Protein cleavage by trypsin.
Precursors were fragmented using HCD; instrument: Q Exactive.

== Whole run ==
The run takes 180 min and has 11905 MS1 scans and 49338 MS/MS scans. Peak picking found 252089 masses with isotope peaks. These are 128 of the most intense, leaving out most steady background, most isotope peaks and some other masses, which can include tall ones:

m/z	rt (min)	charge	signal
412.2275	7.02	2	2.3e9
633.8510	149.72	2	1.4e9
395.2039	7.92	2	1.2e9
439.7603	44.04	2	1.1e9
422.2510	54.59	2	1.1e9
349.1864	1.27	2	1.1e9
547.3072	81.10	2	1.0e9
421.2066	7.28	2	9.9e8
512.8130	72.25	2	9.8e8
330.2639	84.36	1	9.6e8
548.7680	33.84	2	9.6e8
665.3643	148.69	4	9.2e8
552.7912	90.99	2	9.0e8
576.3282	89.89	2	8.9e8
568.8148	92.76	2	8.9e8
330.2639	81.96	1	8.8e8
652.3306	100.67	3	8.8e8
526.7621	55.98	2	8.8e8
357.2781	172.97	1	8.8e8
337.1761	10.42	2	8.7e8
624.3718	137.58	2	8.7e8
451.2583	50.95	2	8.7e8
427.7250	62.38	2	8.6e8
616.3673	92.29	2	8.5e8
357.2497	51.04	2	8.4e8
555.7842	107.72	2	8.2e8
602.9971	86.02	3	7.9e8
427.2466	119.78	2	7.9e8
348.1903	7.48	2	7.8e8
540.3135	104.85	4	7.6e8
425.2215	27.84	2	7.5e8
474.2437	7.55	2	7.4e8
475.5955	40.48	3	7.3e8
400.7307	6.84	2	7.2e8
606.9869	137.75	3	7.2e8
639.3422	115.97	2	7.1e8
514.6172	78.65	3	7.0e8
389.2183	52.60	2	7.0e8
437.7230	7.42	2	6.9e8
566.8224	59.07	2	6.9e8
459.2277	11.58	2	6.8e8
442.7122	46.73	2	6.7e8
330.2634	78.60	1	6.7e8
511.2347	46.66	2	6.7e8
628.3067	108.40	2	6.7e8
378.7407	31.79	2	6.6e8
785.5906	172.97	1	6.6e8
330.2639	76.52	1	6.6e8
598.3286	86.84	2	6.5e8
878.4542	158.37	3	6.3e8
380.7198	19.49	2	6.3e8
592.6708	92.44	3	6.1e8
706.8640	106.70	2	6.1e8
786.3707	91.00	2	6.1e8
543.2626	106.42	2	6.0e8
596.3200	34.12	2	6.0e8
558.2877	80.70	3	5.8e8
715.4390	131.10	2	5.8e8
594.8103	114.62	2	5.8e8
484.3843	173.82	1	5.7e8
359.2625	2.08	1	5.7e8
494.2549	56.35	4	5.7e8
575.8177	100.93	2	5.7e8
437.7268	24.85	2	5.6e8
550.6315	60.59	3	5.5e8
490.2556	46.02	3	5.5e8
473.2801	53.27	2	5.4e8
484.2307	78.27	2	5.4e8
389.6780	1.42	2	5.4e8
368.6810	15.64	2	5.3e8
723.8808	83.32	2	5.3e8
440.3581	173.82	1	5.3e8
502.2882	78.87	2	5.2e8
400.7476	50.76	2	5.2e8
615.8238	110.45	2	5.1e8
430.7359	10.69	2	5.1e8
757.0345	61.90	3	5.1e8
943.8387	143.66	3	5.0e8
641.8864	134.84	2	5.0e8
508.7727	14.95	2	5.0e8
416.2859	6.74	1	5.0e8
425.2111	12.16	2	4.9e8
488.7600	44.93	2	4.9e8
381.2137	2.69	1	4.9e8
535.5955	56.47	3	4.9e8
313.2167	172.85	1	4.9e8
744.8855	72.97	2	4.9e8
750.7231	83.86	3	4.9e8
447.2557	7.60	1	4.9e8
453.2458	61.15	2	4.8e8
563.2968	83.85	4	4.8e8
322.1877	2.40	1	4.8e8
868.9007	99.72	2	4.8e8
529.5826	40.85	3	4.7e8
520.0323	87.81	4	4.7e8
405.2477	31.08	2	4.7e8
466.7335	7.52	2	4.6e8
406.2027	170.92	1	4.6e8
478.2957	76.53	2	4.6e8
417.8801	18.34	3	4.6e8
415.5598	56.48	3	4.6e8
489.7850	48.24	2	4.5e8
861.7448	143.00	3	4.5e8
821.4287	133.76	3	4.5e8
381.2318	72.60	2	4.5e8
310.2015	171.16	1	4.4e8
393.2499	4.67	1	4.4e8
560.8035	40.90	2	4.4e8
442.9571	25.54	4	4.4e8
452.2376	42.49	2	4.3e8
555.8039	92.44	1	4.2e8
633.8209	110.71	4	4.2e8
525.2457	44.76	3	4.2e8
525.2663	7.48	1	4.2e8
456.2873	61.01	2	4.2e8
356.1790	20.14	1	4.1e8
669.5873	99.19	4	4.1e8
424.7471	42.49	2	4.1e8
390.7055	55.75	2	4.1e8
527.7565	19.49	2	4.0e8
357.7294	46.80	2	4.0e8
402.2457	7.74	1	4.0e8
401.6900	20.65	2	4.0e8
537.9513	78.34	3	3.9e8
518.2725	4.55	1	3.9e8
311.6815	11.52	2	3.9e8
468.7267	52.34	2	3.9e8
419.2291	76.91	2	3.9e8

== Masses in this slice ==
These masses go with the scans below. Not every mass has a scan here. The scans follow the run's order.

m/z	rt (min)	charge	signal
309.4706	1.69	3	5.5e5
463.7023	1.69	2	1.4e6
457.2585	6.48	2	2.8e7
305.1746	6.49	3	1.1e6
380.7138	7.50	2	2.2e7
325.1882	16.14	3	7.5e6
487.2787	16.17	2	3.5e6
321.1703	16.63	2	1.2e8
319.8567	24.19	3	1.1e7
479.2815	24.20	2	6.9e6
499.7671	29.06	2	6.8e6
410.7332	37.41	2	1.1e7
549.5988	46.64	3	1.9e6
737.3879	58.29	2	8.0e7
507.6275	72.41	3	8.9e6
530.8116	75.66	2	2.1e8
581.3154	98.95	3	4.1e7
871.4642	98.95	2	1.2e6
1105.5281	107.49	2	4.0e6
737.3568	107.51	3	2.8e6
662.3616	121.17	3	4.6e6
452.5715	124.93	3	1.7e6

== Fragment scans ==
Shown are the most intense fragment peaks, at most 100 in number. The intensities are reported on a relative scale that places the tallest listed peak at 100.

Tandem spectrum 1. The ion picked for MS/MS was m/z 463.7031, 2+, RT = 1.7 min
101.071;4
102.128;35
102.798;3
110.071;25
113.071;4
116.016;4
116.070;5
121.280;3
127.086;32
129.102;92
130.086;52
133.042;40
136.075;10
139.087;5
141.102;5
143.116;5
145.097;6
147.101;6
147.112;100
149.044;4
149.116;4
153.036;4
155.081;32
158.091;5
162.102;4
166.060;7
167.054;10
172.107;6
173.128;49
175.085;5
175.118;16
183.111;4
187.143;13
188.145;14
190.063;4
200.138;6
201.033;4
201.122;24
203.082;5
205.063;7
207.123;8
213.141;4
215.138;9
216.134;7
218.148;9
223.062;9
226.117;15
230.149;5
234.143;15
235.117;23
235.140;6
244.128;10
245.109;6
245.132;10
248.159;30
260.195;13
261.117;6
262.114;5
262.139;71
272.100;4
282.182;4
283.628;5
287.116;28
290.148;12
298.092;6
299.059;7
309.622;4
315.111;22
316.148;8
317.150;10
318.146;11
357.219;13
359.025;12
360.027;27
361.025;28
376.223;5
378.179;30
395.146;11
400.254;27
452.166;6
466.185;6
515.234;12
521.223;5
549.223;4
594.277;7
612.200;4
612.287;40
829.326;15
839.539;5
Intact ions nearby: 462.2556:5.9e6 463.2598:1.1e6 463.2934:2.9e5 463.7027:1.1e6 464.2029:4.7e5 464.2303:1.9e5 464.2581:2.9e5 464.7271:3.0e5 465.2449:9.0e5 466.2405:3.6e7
Marked peaks: {"Imm-H": 110.07, "a2": 127.09, "y1-H2O": 129.10, "y1-NH3": 130.09, "Imm-C(cam)": 133.04, "y1": 147.11, "b2": 155.08, "y2-H2O": 200.14, "y2-NH3": 201.12, "y2": 218.15, "a3": 287.12, "b3": 315.11, "y3": 378.18, "int(C(cam)PH)": 395.15, "int(GC(cam)PH)": 452.17, "int(PHC(cam)A)": 466.19, "y4": 515.23, "a5": 521.22, "b5": 549.22, "y5": 612.29}
Interpretation: PGC(cam)PHC(cam)AK
Reliability: 99%
Runners-up: none in contention

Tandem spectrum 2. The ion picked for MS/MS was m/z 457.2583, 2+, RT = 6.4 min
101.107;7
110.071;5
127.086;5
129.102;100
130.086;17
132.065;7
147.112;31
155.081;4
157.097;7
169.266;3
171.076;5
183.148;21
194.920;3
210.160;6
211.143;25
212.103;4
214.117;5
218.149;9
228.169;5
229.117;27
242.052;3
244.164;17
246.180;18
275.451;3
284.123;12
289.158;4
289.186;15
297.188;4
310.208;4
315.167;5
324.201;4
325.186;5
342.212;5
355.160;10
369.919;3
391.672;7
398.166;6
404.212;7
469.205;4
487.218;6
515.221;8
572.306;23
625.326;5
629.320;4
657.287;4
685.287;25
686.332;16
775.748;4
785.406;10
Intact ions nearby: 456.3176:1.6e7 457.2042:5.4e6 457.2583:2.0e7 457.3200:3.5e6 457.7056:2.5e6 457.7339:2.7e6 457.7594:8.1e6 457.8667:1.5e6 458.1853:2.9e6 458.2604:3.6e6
Marked peaks: {"a1": 101.11, "y1-H2O": 129.10, "y1-NH3": 130.09, "y1": 147.11, "b2-H2O": 210.16, "b2-NH3": 211.14, "y2": 218.15, "b2": 228.17, "int(PAD)": 284.12, "y3": 289.19, "b3-H2O": 324.20, "b3-NH3": 325.19, "b3": 342.21, "int(PADA)": 355.16, "int(NPAD)": 398.17, "y4": 404.21, "y6": 572.31, "b6": 625.33, "y8": 785.41}
Interpretation: KVNPADAAK
Reliability: 99%
Runners-up: none in contention

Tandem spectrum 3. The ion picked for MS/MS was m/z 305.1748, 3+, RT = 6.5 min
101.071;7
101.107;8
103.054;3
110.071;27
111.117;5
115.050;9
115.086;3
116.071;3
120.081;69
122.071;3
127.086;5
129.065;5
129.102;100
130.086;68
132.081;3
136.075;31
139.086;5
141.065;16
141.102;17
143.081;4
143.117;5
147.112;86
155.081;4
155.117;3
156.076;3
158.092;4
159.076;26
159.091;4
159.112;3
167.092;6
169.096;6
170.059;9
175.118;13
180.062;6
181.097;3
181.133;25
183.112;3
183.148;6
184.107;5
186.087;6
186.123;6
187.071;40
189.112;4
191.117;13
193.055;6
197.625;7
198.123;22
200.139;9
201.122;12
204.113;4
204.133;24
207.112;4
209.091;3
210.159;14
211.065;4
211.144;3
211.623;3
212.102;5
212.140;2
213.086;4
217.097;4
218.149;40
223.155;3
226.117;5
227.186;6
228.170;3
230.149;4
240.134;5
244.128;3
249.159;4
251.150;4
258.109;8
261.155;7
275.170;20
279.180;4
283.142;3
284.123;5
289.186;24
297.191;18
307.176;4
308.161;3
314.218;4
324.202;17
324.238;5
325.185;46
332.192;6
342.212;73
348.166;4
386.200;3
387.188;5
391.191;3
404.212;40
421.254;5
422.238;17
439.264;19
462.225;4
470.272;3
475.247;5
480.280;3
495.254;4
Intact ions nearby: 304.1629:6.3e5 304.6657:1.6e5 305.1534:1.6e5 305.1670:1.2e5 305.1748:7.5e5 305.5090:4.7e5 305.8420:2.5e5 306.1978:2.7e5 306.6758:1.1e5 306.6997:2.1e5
The same neutral mass as scan 2, in a different charge state and at about the same time. Shared peaks include that scan's b2, b3, y1, y2, y3 and y4.
Marked peaks: {"a1": 101.11, "y1-H2O": 129.10, "y1-NH3": 130.09, "y1": 147.11, "y2-H2O": 200.14, "y2-NH3": 201.12, "b2-H2O": 210.16, "b2-NH3": 211.14, "b4-NH3++": 211.62, "y2": 218.15, "b2": 228.17, "int(ADA)": 258.11, "int(PAD)": 284.12, "y3": 289.19, "a3": 314.22, "b3-H2O": 324.20, "b3-NH3": 325.19, "b3": 342.21, "y4-H2O": 386.20, "y4-NH3": 387.19, "y4": 404.21, "b4-H2O": 421.25, "b4-NH3": 422.24, "b4": 439.26, "y5": 475.25}
Interpretation: KVNPADAAK
Reliability: 99%
Runners-up: none in contention

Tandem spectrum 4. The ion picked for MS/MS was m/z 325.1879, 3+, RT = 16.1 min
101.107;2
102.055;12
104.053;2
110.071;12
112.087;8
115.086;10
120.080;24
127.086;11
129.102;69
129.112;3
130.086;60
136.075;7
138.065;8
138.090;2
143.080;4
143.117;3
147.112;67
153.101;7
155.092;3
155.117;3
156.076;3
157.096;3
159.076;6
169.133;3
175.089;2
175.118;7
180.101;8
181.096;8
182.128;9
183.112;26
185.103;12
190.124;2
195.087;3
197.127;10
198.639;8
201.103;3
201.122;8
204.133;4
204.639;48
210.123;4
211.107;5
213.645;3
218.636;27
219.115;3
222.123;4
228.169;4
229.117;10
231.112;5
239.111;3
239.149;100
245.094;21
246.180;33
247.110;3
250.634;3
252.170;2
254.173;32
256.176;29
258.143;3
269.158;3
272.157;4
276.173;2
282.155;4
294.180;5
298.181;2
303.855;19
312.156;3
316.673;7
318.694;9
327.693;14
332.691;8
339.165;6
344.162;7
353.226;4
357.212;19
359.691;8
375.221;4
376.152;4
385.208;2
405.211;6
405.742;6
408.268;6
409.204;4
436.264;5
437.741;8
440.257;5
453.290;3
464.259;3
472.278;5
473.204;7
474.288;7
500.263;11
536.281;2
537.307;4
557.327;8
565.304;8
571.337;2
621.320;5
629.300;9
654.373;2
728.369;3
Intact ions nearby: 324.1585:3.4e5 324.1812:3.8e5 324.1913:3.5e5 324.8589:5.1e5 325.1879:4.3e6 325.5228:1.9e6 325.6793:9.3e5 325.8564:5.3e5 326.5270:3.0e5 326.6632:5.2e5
Marked peaks: {"Imm-K": 101.11, "Imm-E": 102.06, "Imm-M": 104.05, "Imm-R-NH3": 112.09, "b2-NH3++": 120.08, "y1-H2O": 129.10, "Imm-R": 129.11, "y1-NH3": 130.09, "y1": 147.11, "y2-H2O": 228.17, "b2-NH3": 239.15, "y2": 246.18, "b4++": 250.63, "b2": 256.18, "p-CH4SO+++": 303.86, "y6-CH4SO++": 327.69, "int(PM(ox)V)": 344.16, "b3": 353.23, "y3-H2O": 357.21, "y6++": 359.69, "y3": 375.22, "int(M(ox)VE)": 376.15, "b7-H2O++": 405.21, "y7-CH4SO++": 405.74, "b4-CH4SO": 436.26, "y7++": 437.74, "int(PM(ox)VE)": 473.20, "y4": 474.29, "b4": 500.26, "y5-CH4SO": 557.33, "y5": 621.32, "b6": 728.37}
Interpretation: VRPM(ox)VEVK
Reliability: 99%
Runners-up: none in contention

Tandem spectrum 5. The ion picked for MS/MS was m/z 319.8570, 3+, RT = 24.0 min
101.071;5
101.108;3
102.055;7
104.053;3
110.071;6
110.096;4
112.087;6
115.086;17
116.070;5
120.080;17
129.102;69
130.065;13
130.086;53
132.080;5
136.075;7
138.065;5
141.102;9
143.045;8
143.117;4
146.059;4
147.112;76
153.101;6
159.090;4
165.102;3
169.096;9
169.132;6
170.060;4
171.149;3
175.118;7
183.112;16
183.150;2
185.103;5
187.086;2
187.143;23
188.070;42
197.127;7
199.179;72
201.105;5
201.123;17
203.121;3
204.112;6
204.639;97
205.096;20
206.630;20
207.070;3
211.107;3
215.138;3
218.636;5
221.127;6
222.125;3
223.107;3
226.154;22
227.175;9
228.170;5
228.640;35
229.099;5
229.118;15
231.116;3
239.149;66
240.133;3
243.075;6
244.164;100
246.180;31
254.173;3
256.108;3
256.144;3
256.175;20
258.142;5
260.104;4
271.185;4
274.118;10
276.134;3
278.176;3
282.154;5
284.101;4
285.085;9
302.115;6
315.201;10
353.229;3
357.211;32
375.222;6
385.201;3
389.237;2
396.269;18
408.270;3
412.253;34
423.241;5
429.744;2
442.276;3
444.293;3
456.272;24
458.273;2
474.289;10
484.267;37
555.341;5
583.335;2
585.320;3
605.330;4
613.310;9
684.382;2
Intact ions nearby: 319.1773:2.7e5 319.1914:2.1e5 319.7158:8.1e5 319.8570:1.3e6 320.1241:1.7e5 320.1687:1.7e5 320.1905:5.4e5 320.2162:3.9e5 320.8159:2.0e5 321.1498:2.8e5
Against scan 4, this peptide measures about 15.99 Da lighter. Shared peaks include scan 4's b2, b3, y1, y2, y3 and y4. Moved by the same mass, divided by the ion's charge: scan 4's b4 to 484.27, y5 to 605.33, y7++ to 429.74.
Marked peaks: {"Imm-K": 101.11, "Imm-E": 102.06, "Imm-M": 104.05, "Imm-R-NH3": 112.09, "b2-NH3++": 120.08, "y1-H2O": 129.10, "y1-NH3": 130.09, "y1": 147.11, "y2-H2O": 228.17, "y4-H2O++": 228.64, "b2-NH3": 239.15, "y2": 246.18, "b2": 256.18, "b3": 353.23, "y3-H2O": 357.21, "y3": 375.22, "int(RPM)": 385.20, "y7++": 429.74, "a4": 456.27, "y4": 474.29, "b4": 484.27, "a5": 555.34, "b5": 583.34, "y5": 605.33}
Interpretation: VRPMVEVK
Reliability: 99%
Runners-up: none in contention

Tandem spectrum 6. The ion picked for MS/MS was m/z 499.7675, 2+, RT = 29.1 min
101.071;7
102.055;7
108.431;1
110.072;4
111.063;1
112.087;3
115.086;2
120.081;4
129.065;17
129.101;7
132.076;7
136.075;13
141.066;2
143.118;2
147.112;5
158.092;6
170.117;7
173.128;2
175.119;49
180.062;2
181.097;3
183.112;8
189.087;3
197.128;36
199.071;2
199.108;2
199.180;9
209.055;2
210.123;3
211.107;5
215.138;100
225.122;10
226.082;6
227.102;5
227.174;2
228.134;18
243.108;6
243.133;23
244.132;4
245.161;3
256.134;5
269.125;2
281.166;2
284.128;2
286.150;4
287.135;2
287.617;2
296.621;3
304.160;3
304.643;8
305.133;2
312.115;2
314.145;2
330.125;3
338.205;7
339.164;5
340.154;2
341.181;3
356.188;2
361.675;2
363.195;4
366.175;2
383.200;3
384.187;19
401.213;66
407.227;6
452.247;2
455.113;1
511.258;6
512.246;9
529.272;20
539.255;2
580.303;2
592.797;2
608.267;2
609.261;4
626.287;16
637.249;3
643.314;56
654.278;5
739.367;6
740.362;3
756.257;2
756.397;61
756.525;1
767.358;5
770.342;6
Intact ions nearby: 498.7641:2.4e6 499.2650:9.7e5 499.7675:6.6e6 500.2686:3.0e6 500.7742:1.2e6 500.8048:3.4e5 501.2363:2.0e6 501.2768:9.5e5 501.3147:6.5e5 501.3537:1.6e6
Marked peaks: {"Imm-Q": 101.07, "a1": 102.06, "Imm-R-NH3": 112.09, "y1-NH3": 158.09, "y1": 175.12, "int(PE-CO)": 199.11, "int(IL-CO)": 199.18, "a2": 215.14, "b2-H2O": 225.12, "int(PE)": 227.10, "int(IL)": 227.17, "int(LN)": 228.13, "int(NQ)": 243.11, "b2": 243.13, "y4-H2O++": 256.13, "y2-H2O": 286.15, "y2-NH3": 287.14, "y2": 304.16, "b3-H2O": 338.21, "y3-H2O": 383.20, "y3-NH3": 384.19, "y3": 401.21, "b4-H2O": 452.25, "y4-H2O": 511.26, "y4-NH3": 512.25, "y4": 529.27, "b5-H2O": 580.30, "y5-NH3": 626.29, "y5": 643.31, "y6-NH3": 739.37, "y6": 756.40}
Interpretation: EILNQPER
Reliability: 99%
Runners-up: none in contention

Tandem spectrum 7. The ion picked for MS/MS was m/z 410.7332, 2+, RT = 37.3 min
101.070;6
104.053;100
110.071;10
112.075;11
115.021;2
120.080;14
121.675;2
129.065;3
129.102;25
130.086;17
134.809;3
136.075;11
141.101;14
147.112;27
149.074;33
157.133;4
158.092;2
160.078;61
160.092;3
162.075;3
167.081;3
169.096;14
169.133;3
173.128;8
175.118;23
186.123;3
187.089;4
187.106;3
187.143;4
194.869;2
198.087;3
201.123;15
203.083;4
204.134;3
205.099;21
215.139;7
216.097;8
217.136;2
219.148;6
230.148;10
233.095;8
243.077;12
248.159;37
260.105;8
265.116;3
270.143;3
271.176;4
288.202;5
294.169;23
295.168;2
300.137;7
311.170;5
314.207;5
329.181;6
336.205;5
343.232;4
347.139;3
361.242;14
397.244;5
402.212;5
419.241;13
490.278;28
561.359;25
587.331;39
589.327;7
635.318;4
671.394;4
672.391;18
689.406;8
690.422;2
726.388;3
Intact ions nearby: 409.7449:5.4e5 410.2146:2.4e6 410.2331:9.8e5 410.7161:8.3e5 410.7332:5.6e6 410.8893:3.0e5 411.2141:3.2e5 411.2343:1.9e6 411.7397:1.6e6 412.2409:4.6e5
Marked peaks: {"Imm-Q": 101.07, "Imm-M": 104.05, "y1-H2O": 129.10, "y1-NH3": 130.09, "y1": 147.11, "y2-H2O": 230.15, "b2-NH3": 243.08, "y2": 248.16, "b2": 260.11, "int(QSL-H2O)": 311.17, "int(SLL)": 314.21, "int(QSL)": 329.18, "y6-H2O++": 336.21, "y3-H2O": 343.23, "b3": 347.14, "y3": 361.24, "p-NH3++": 402.21, "y5": 561.36, "y6-NH3": 672.39, "y6": 689.41}
Interpretation: MQSLLTK
Reliability: 90%
Runners-up: none in contention

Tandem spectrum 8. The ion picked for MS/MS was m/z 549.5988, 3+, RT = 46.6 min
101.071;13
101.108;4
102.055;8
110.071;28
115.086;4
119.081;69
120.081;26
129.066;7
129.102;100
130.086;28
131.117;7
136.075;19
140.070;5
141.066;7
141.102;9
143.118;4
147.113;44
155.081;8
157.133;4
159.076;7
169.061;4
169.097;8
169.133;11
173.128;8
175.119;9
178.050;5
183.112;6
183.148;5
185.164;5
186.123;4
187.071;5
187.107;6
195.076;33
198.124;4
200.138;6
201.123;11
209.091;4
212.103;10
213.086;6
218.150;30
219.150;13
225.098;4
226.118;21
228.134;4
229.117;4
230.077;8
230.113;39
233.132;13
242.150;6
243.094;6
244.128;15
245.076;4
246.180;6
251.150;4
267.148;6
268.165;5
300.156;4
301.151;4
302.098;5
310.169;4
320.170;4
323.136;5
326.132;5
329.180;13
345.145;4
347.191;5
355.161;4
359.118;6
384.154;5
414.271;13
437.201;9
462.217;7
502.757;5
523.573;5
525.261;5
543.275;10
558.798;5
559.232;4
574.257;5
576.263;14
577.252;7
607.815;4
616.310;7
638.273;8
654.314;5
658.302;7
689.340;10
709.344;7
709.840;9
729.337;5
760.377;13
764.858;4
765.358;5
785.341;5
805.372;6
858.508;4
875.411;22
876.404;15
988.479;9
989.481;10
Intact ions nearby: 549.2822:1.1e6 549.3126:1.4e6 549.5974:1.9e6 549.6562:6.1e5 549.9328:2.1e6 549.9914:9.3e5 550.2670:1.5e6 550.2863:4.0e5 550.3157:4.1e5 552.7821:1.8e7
Marked peaks: {"Imm-Q": 101.07, "Imm-K": 101.11, "Imm-E": 102.06, "y1-H2O": 129.10, "y1-NH3": 130.09, "y1": 147.11, "y2-H2O": 200.14, "y2-NH3": 201.12, "b2-H2O": 212.10, "b2-NH3": 213.09, "y2": 218.15, "b2": 230.11, "int(LDA)": 300.16, "b3": 301.15, "int(ADD)": 302.10, "y3-H2O": 329.18, "y3": 347.19, "int(NDE)": 359.12, "y4": 462.22, "y10++": 558.80, "y5-NH3": 559.23, "y5": 576.26, "y11++": 616.31, "y6": 689.34, "y13++": 709.34, "y13++ isotope": 709.84, "y7": 760.38, "y14-NH3++": 764.86, "y14-NH3++ isotope": 765.36, "y8": 875.41, "y9": 988.48, "y9 isotope": 989.48}
Interpretation: TQADDKLDALNDEAK
Reliability: 99%
Runners-up: none in contention

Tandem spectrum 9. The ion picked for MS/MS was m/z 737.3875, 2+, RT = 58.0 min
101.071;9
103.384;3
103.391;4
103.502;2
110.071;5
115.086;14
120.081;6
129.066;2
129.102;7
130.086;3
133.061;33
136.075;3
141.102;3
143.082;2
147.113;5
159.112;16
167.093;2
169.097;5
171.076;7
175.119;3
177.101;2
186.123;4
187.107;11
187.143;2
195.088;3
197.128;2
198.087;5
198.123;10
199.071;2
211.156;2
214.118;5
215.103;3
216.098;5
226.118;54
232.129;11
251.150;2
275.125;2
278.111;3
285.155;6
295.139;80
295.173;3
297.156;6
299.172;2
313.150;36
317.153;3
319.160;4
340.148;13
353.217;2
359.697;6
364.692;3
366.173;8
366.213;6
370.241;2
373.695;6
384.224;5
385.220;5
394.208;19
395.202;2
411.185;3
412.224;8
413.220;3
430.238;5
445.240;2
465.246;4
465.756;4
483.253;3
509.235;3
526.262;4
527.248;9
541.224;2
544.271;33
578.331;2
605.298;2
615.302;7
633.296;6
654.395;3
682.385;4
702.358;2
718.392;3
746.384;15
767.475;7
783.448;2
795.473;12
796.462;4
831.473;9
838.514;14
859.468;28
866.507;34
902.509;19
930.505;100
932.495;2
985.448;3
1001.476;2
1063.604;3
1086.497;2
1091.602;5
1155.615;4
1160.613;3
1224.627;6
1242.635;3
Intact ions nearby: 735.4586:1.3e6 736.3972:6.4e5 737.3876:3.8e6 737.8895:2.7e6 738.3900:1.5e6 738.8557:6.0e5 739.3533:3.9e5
Marked peaks: {"Imm-Q": 101.07, "y1": 133.06, "y2-H2O": 214.12, "y2-NH3": 215.10, "y2": 232.13, "int(PQS-H2O)": 295.14, "int(APQ)": 297.16, "int(PQS)": 313.15, "y3": 319.16, "b6-H2O++": 364.69, "b6++": 373.70, "b3": 385.22, "b7++": 430.24, "b8++": 465.76, "y5-H2O": 526.26, "y5-NH3": 527.25, "y5": 544.27, "y6": 615.30, "b5": 633.30, "b6-CH4SO": 682.39, "a6": 718.39, "b6": 746.38, "b7-CH4SO": 795.47, "a7": 831.47, "b7": 859.47, "b8-CH4SO": 866.51, "a8": 902.51, "b8": 930.51, "b10": 1155.62, "b11-H2O": 1224.63}
Interpretation: RVEM(ox)TILAPQSVN
Reliability: 99%
Runners-up: none in contention

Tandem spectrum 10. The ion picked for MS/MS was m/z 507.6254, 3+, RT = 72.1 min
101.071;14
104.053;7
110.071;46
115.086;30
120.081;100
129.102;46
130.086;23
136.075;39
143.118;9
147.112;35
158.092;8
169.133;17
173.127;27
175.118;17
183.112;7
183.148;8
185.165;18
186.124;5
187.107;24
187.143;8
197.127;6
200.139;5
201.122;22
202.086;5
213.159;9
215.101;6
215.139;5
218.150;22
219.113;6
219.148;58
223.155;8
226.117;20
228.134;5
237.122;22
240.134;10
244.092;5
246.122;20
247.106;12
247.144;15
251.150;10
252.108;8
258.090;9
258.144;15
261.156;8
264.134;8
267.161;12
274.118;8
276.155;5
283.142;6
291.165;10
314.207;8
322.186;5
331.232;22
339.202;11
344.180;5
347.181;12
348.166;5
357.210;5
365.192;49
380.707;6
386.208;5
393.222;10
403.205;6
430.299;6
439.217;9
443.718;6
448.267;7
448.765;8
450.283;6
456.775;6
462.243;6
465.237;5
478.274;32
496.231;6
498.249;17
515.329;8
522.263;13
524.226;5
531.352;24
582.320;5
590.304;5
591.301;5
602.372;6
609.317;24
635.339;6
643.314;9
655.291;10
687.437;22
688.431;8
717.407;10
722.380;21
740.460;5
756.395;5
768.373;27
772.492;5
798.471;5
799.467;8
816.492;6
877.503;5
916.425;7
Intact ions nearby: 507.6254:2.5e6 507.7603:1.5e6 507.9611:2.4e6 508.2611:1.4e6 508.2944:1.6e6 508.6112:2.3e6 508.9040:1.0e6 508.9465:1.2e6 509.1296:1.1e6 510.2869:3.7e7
Marked peaks: {"Imm-Q": 101.07, "Imm-M": 104.05, "Imm-H": 110.07, "y1-H2O": 129.10, "y1-NH3": 130.09, "y1": 147.11, "a2": 200.14, "y2-NH3": 201.12, "y2": 218.15, "b2": 228.13, "int(GVT-H2O)": 240.13, "int(GVT)": 258.14, "y3-NH3": 314.21, "y3": 331.23, "b3-H2O": 347.18, "b3-NH3": 348.17, "int(GVTV)": 357.21, "b3": 365.19, "y4": 430.30, "y9-NH3++": 448.27, "a4": 450.28, "y9++": 456.78, "b4": 478.27, "int(NHIM)": 496.23, "y5": 531.35, "int(PQGVTV)": 582.32, "b5-H2O": 591.30, "b5": 609.32, "y7": 687.44, "y8-NH3": 798.47}
Interpretation: LNHIMPQGVTVLAK
Reliability: 99%
Runners-up: none in contention

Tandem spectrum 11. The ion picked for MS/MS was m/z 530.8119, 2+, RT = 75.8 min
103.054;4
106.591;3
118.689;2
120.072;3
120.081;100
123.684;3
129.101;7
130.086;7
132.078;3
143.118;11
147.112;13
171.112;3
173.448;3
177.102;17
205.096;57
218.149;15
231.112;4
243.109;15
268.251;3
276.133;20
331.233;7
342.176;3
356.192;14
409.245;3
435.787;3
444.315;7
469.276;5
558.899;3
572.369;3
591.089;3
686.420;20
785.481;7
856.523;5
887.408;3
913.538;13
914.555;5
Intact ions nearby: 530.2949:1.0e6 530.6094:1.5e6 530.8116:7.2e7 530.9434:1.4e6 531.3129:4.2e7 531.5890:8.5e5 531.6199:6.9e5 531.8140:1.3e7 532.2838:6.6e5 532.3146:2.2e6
Marked peaks: {"Imm-F": 120.08, "y1-H2O": 129.10, "y1-NH3": 130.09, "int(AV-CO)": 143.12, "y1": 147.11, "int(AV)": 171.11, "a2": 177.10, "b2": 205.10, "y2": 218.15, "int(NQ)": 243.11, "b3": 276.13, "y3": 331.23, "int(VNQ)": 342.18, "int(NQL)": 356.19, "y4": 444.32, "int(NQLL)": 469.28, "y5": 572.37, "y6": 686.42, "y7": 785.48, "y8": 856.52, "y9": 913.54}
Interpretation: FGAVNQLLAK
Reliability: 99%
Runners-up: none in contention

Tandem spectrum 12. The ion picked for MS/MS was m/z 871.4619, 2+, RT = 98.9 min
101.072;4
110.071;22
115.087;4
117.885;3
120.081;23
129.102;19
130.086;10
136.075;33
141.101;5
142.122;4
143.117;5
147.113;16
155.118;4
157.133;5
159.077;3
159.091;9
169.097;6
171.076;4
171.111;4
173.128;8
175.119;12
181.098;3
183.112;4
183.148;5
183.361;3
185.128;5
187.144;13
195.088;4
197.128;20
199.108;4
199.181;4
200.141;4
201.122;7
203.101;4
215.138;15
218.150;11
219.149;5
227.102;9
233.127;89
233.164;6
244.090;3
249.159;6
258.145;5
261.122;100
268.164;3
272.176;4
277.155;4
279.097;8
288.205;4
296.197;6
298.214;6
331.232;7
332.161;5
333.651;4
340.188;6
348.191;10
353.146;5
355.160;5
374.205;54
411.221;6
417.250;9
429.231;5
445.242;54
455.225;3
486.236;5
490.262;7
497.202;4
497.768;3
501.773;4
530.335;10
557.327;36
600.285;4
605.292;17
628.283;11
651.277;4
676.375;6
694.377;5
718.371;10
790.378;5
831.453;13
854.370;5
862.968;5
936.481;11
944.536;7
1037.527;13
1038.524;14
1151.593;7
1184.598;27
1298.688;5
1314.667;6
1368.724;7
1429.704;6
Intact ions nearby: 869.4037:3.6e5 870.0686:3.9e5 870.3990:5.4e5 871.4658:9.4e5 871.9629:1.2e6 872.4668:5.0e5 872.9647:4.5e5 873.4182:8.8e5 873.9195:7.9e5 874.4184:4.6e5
Marked peaks: {"Imm-H": 110.07, "Imm-F": 120.08, "y1-H2O": 129.10, "y1-NH3": 130.09, "Imm-Y": 136.08, "y1": 147.11, "int(LA-CO)": 157.13, "int(TG)": 159.08, "int(LA)": 185.13, "int(PE-CO)": 199.11, "y2-NH3": 201.12, "y2": 218.15, "int(PE)": 227.10, "a2": 233.13, "int(YL-CO)": 249.16, "b2": 261.12, "int(YL)": 277.16, "int(LAI)": 298.21, "y3": 331.23, "int(YLA)": 348.19, "b3": 374.21, "int(PELA)": 411.22, "a4": 417.25, "b4": 445.24, "y5": 557.33, "y6-H2O": 676.38, "y6": 694.38, "y9": 936.48, "y10": 1037.53, "y10 isotope": 1038.52, "y11": 1184.60, "y13": 1368.72}
Interpretation: PYLAIFTGNAHPELAK
Reliability: 99%
Runners-up: none in contention

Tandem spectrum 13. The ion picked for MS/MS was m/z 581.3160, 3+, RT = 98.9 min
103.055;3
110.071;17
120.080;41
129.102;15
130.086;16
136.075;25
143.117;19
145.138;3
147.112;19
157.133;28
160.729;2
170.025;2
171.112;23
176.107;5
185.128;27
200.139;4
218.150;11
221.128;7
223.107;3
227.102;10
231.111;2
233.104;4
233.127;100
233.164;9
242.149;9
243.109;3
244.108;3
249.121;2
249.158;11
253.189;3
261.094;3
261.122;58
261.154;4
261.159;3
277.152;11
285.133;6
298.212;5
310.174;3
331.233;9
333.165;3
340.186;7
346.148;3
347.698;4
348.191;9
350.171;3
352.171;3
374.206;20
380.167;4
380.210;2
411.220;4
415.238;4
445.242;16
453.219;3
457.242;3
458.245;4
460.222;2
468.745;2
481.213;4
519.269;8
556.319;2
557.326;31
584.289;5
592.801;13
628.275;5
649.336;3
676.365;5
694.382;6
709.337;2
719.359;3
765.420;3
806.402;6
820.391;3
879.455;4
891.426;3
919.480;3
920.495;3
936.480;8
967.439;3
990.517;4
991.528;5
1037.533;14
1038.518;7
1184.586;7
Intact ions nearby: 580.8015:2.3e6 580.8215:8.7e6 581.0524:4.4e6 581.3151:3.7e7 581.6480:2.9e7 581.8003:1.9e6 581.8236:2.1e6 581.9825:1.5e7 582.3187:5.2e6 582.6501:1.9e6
The same neutral mass as scan 12, in a different charge state and at about the same time. Recurring here: that scan's y1, y2, y3, y5, y6, y9, y10 and y11.
Marked peaks: {"Imm-H": 110.07, "Imm-F": 120.08, "y1-H2O": 129.10, "y1-NH3": 130.09, "Imm-Y": 136.08, "y1": 147.11, "int(LA-CO)": 157.13, "int(LA)": 185.13, "y2-H2O": 200.14, "y2": 218.15, "int(FT-CO)": 221.13, "int(PE)": 227.10, "int(FT-H2O)": 231.11, "a2": 233.13, "int(IF-CO)": 233.16, "b2-H2O": 243.11, "int(FT)": 249.12, "int(YL-CO)": 249.16, "b2": 261.12, "int(IF)": 261.16, "int(YL)": 277.15, "int(LAI)": 298.21, "y3": 331.23, "int(PEL)": 340.19, "y6++": 347.70, "int(YLA)": 348.19, "b3": 374.21, "int(GNAH)": 380.17, "int(PELA)": 411.22, "b4": 445.24, "y9++": 468.75, "y10++": 519.27, "y5": 557.33, "y11-NH3++": 584.29, "y11++": 592.80, "y12++": 649.34, "y6-H2O": 676.37, "y6": 694.38, "y7": 765.42, "y8": 879.46, "y9": 936.48, "y10": 1037.53, "y11": 1184.59}
Interpretation: PYLAIFTGNAHPELAK
Reliability: 99%
Runners-up: none in contention

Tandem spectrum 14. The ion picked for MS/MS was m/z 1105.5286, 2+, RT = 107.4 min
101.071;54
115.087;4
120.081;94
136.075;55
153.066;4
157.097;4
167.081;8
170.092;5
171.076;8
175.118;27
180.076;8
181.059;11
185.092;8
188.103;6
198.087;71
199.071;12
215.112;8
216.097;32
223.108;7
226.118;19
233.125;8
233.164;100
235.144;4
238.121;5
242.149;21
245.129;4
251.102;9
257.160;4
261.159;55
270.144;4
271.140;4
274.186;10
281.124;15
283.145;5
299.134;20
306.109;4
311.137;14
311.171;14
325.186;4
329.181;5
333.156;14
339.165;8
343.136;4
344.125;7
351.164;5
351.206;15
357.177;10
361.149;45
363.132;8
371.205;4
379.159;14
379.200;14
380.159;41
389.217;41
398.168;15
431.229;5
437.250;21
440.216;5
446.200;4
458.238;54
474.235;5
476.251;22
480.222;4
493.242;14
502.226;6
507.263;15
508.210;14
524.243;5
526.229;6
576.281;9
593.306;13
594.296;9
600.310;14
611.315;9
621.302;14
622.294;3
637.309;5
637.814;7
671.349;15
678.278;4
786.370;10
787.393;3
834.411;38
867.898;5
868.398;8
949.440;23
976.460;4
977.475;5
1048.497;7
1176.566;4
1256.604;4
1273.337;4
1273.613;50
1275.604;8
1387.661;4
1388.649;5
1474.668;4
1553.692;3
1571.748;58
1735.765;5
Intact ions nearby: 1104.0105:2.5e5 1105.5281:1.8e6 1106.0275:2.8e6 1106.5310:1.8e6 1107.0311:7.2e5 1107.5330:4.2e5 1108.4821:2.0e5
Marked peaks: {"Imm-Q": 101.07, "Imm-F": 120.08, "Imm-Y": 136.08, "int(PS-CO)": 157.10, "int(PS-H2O)": 167.08, "y1": 175.12, "int(PS)": 185.09, "int(QS-CO)": 188.10, "int(QS-H2O)": 198.09, "int(QS)": 216.10, "int(SY-CO)": 223.11, "int(PQ)": 226.12, "a2": 233.16, "int(IQ)": 242.15, "int(SY)": 251.10, "y2-NH3": 257.16, "b2": 261.16, "y2": 274.19, "int(PSN-H2O)": 281.12, "int(PSN)": 299.13, "int(IQS-H2O)": 311.17, "int(PQV)": 325.19, "int(IQS)": 329.18, "int(QSY-H2O)": 361.15, "b3-H2O": 371.21, "int(QSY)": 379.16, "b3": 389.22, "int(YAY)": 398.17, "y3": 437.25, "int(PQVD)": 440.22, "b4-H2O": 458.24, "b4": 476.25, "int(PSNPQ)": 524.24, "y4": 600.31, "b5-H2O": 621.30, "b5-NH3": 622.29, "y10++": 637.31, "y10++ isotope": 637.81, "y5": 671.35, "y13++": 786.37, "y6": 834.41, "y14++": 867.90, "y14++ isotope": 868.40, "y7": 949.44, "y8": 1048.50, "y9": 1176.57, "y10-NH3": 1256.60, "y10": 1273.61, "y11": 1387.66, "y12": 1474.67, "y13": 1571.75}
Interpretation: FIQSYPSNPQVDYAYYVR
Reliability: 99%
Runners-up: none in contention

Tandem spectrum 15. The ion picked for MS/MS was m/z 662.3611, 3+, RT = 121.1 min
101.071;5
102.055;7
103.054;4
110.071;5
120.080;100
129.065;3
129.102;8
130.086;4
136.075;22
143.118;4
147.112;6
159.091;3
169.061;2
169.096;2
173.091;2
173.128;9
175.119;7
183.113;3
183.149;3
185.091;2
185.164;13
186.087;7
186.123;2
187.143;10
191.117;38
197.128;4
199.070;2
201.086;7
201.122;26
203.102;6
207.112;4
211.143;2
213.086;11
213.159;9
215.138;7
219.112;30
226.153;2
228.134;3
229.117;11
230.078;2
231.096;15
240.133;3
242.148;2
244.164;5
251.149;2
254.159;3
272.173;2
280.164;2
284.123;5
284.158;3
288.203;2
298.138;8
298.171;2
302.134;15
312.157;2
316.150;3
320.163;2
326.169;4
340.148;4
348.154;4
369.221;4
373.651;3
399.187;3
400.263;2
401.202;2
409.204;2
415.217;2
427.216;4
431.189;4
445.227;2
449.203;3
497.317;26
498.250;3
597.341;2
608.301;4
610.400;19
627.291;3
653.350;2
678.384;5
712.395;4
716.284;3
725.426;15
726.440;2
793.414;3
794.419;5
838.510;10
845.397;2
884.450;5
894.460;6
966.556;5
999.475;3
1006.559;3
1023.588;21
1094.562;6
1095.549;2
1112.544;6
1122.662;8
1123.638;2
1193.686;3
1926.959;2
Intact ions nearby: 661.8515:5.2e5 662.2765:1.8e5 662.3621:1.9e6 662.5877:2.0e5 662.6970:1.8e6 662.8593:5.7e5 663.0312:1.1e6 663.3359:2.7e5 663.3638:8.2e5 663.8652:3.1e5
Marked peaks: {"Imm-Q": 101.07, "Imm-E": 102.06, "Imm-F": 120.08, "y1-H2O": 129.10, "y1-NH3": 130.09, "y1": 147.11, "int(AE-CO)": 173.09, "int(IP-CO)": 183.15, "int(GQ)": 186.09, "int(TI-CO)": 187.14, "a2": 191.12, "int(TI-H2O)": 197.13, "int(AE)": 201.09, "int(LD-CO)": 201.12, "int(ET-CO)": 203.10, "int(IP)": 211.14, "int(ET-H2O)": 213.09, "int(TI)": 215.14, "b2": 219.11, "y2-H2O": 226.15, "int(AVG)": 228.13, "int(LD)": 229.12, "int(ET)": 231.10, "int(QL)": 242.15, "y2": 244.16, "int(PR)": 254.16, "int(AET-H2O)": 284.12, "int(AET)": 302.13, "a3": 320.16, "int(DIP)": 326.17, "b3": 348.15, "y3": 400.26, "int(TEAV)": 401.20, "int(AETI)": 415.22, "b4-H2O": 431.19, "int(ETIT)": 445.23, "b4": 449.20, "y4": 497.32, "y5": 610.40, "y13++": 712.40, "y6": 725.43, "y7": 838.51, "b8-H2O": 845.40, "y9-NH3": 1006.56, "y9": 1023.59, "y10": 1122.66, "y11": 1193.69}
Interpretation: FAETITEAVGQLDIPRPK
Reliability: 99%
Runners-up: none in contention

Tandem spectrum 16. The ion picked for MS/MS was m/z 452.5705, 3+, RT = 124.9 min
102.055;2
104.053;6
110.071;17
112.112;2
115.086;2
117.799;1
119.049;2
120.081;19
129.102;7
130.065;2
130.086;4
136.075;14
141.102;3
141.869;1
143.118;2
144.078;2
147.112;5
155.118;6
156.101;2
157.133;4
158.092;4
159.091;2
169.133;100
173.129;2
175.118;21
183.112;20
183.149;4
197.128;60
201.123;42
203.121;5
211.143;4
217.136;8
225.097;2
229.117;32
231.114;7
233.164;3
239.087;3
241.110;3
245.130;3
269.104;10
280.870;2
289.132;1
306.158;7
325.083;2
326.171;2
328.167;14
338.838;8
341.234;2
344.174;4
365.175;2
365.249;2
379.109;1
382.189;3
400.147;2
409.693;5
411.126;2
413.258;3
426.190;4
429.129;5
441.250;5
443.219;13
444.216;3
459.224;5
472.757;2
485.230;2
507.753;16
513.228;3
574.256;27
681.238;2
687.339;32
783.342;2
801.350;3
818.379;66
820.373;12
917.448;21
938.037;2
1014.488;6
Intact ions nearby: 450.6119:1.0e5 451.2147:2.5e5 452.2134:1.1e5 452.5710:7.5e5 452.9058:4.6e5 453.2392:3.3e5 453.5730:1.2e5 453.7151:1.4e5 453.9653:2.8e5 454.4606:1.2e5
Marked peaks: {"Imm-M": 104.05, "Imm-H": 110.07, "y1-NH3": 158.09, "int(PV-CO)": 169.13, "y1": 175.12, "int(IP-CO)": 183.15, "int(PV)": 197.13, "a2": 201.12, "int(VM-CO)": 203.12, "int(IP)": 211.14, "int(ML-CO)": 217.14, "b2": 229.12, "int(VM)": 231.11, "int(MH-CO)": 241.11, "int(ML)": 245.13, "int(MH)": 269.10, "y2-NH3": 289.13, "y2": 306.16, "int(DIP)": 326.17, "int(PVM)": 328.17, "y8+++": 338.84, "y5++": 344.17, "int(LMH)": 382.19, "int(MHM)": 400.15, "y6++": 409.69, "y3-NH3": 426.19, "int(IPVM)": 441.25, "y3": 443.22, "y7++": 459.22, "y8++": 507.75, "int(MLMH)": 513.23, "y4": 574.26, "y5": 687.34, "y6-NH3": 801.35, "y6": 818.38, "y7": 917.45}
Interpretation: LDIPVMLMHMR
Reliability: 99%
Runners-up: none in contention

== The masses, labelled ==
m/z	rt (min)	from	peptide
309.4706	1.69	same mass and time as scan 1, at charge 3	PGC(cam)PHC(cam)AK
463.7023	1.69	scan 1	PGC(cam)PHC(cam)AK
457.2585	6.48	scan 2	KVNPADAAK
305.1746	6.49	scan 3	KVNPADAAK
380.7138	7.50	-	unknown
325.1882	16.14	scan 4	VRPM(ox)VEVK
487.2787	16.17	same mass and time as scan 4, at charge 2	VRPM(ox)VEVK
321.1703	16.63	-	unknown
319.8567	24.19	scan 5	VRPMVEVK
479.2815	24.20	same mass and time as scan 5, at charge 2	VRPMVEVK
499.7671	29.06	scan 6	EILNQPER
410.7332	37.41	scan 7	MQSLLTK
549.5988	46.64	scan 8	TQADDKLDALNDEAK
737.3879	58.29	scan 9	RVEM(ox)TILAPQSVN
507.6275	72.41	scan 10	LNHIMPQGVTVLAK
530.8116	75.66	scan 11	FGAVNQLLAK
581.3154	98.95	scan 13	PYLAIFTGNAHPELAK
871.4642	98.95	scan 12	PYLAIFTGNAHPELAK
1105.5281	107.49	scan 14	FIQSYPSNPQVDYAYYVR
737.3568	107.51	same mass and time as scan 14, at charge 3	FIQSYPSNPQVDYAYYVR
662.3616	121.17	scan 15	FAETITEAVGQLDIPRPK
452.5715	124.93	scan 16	LDIPVMLMHMR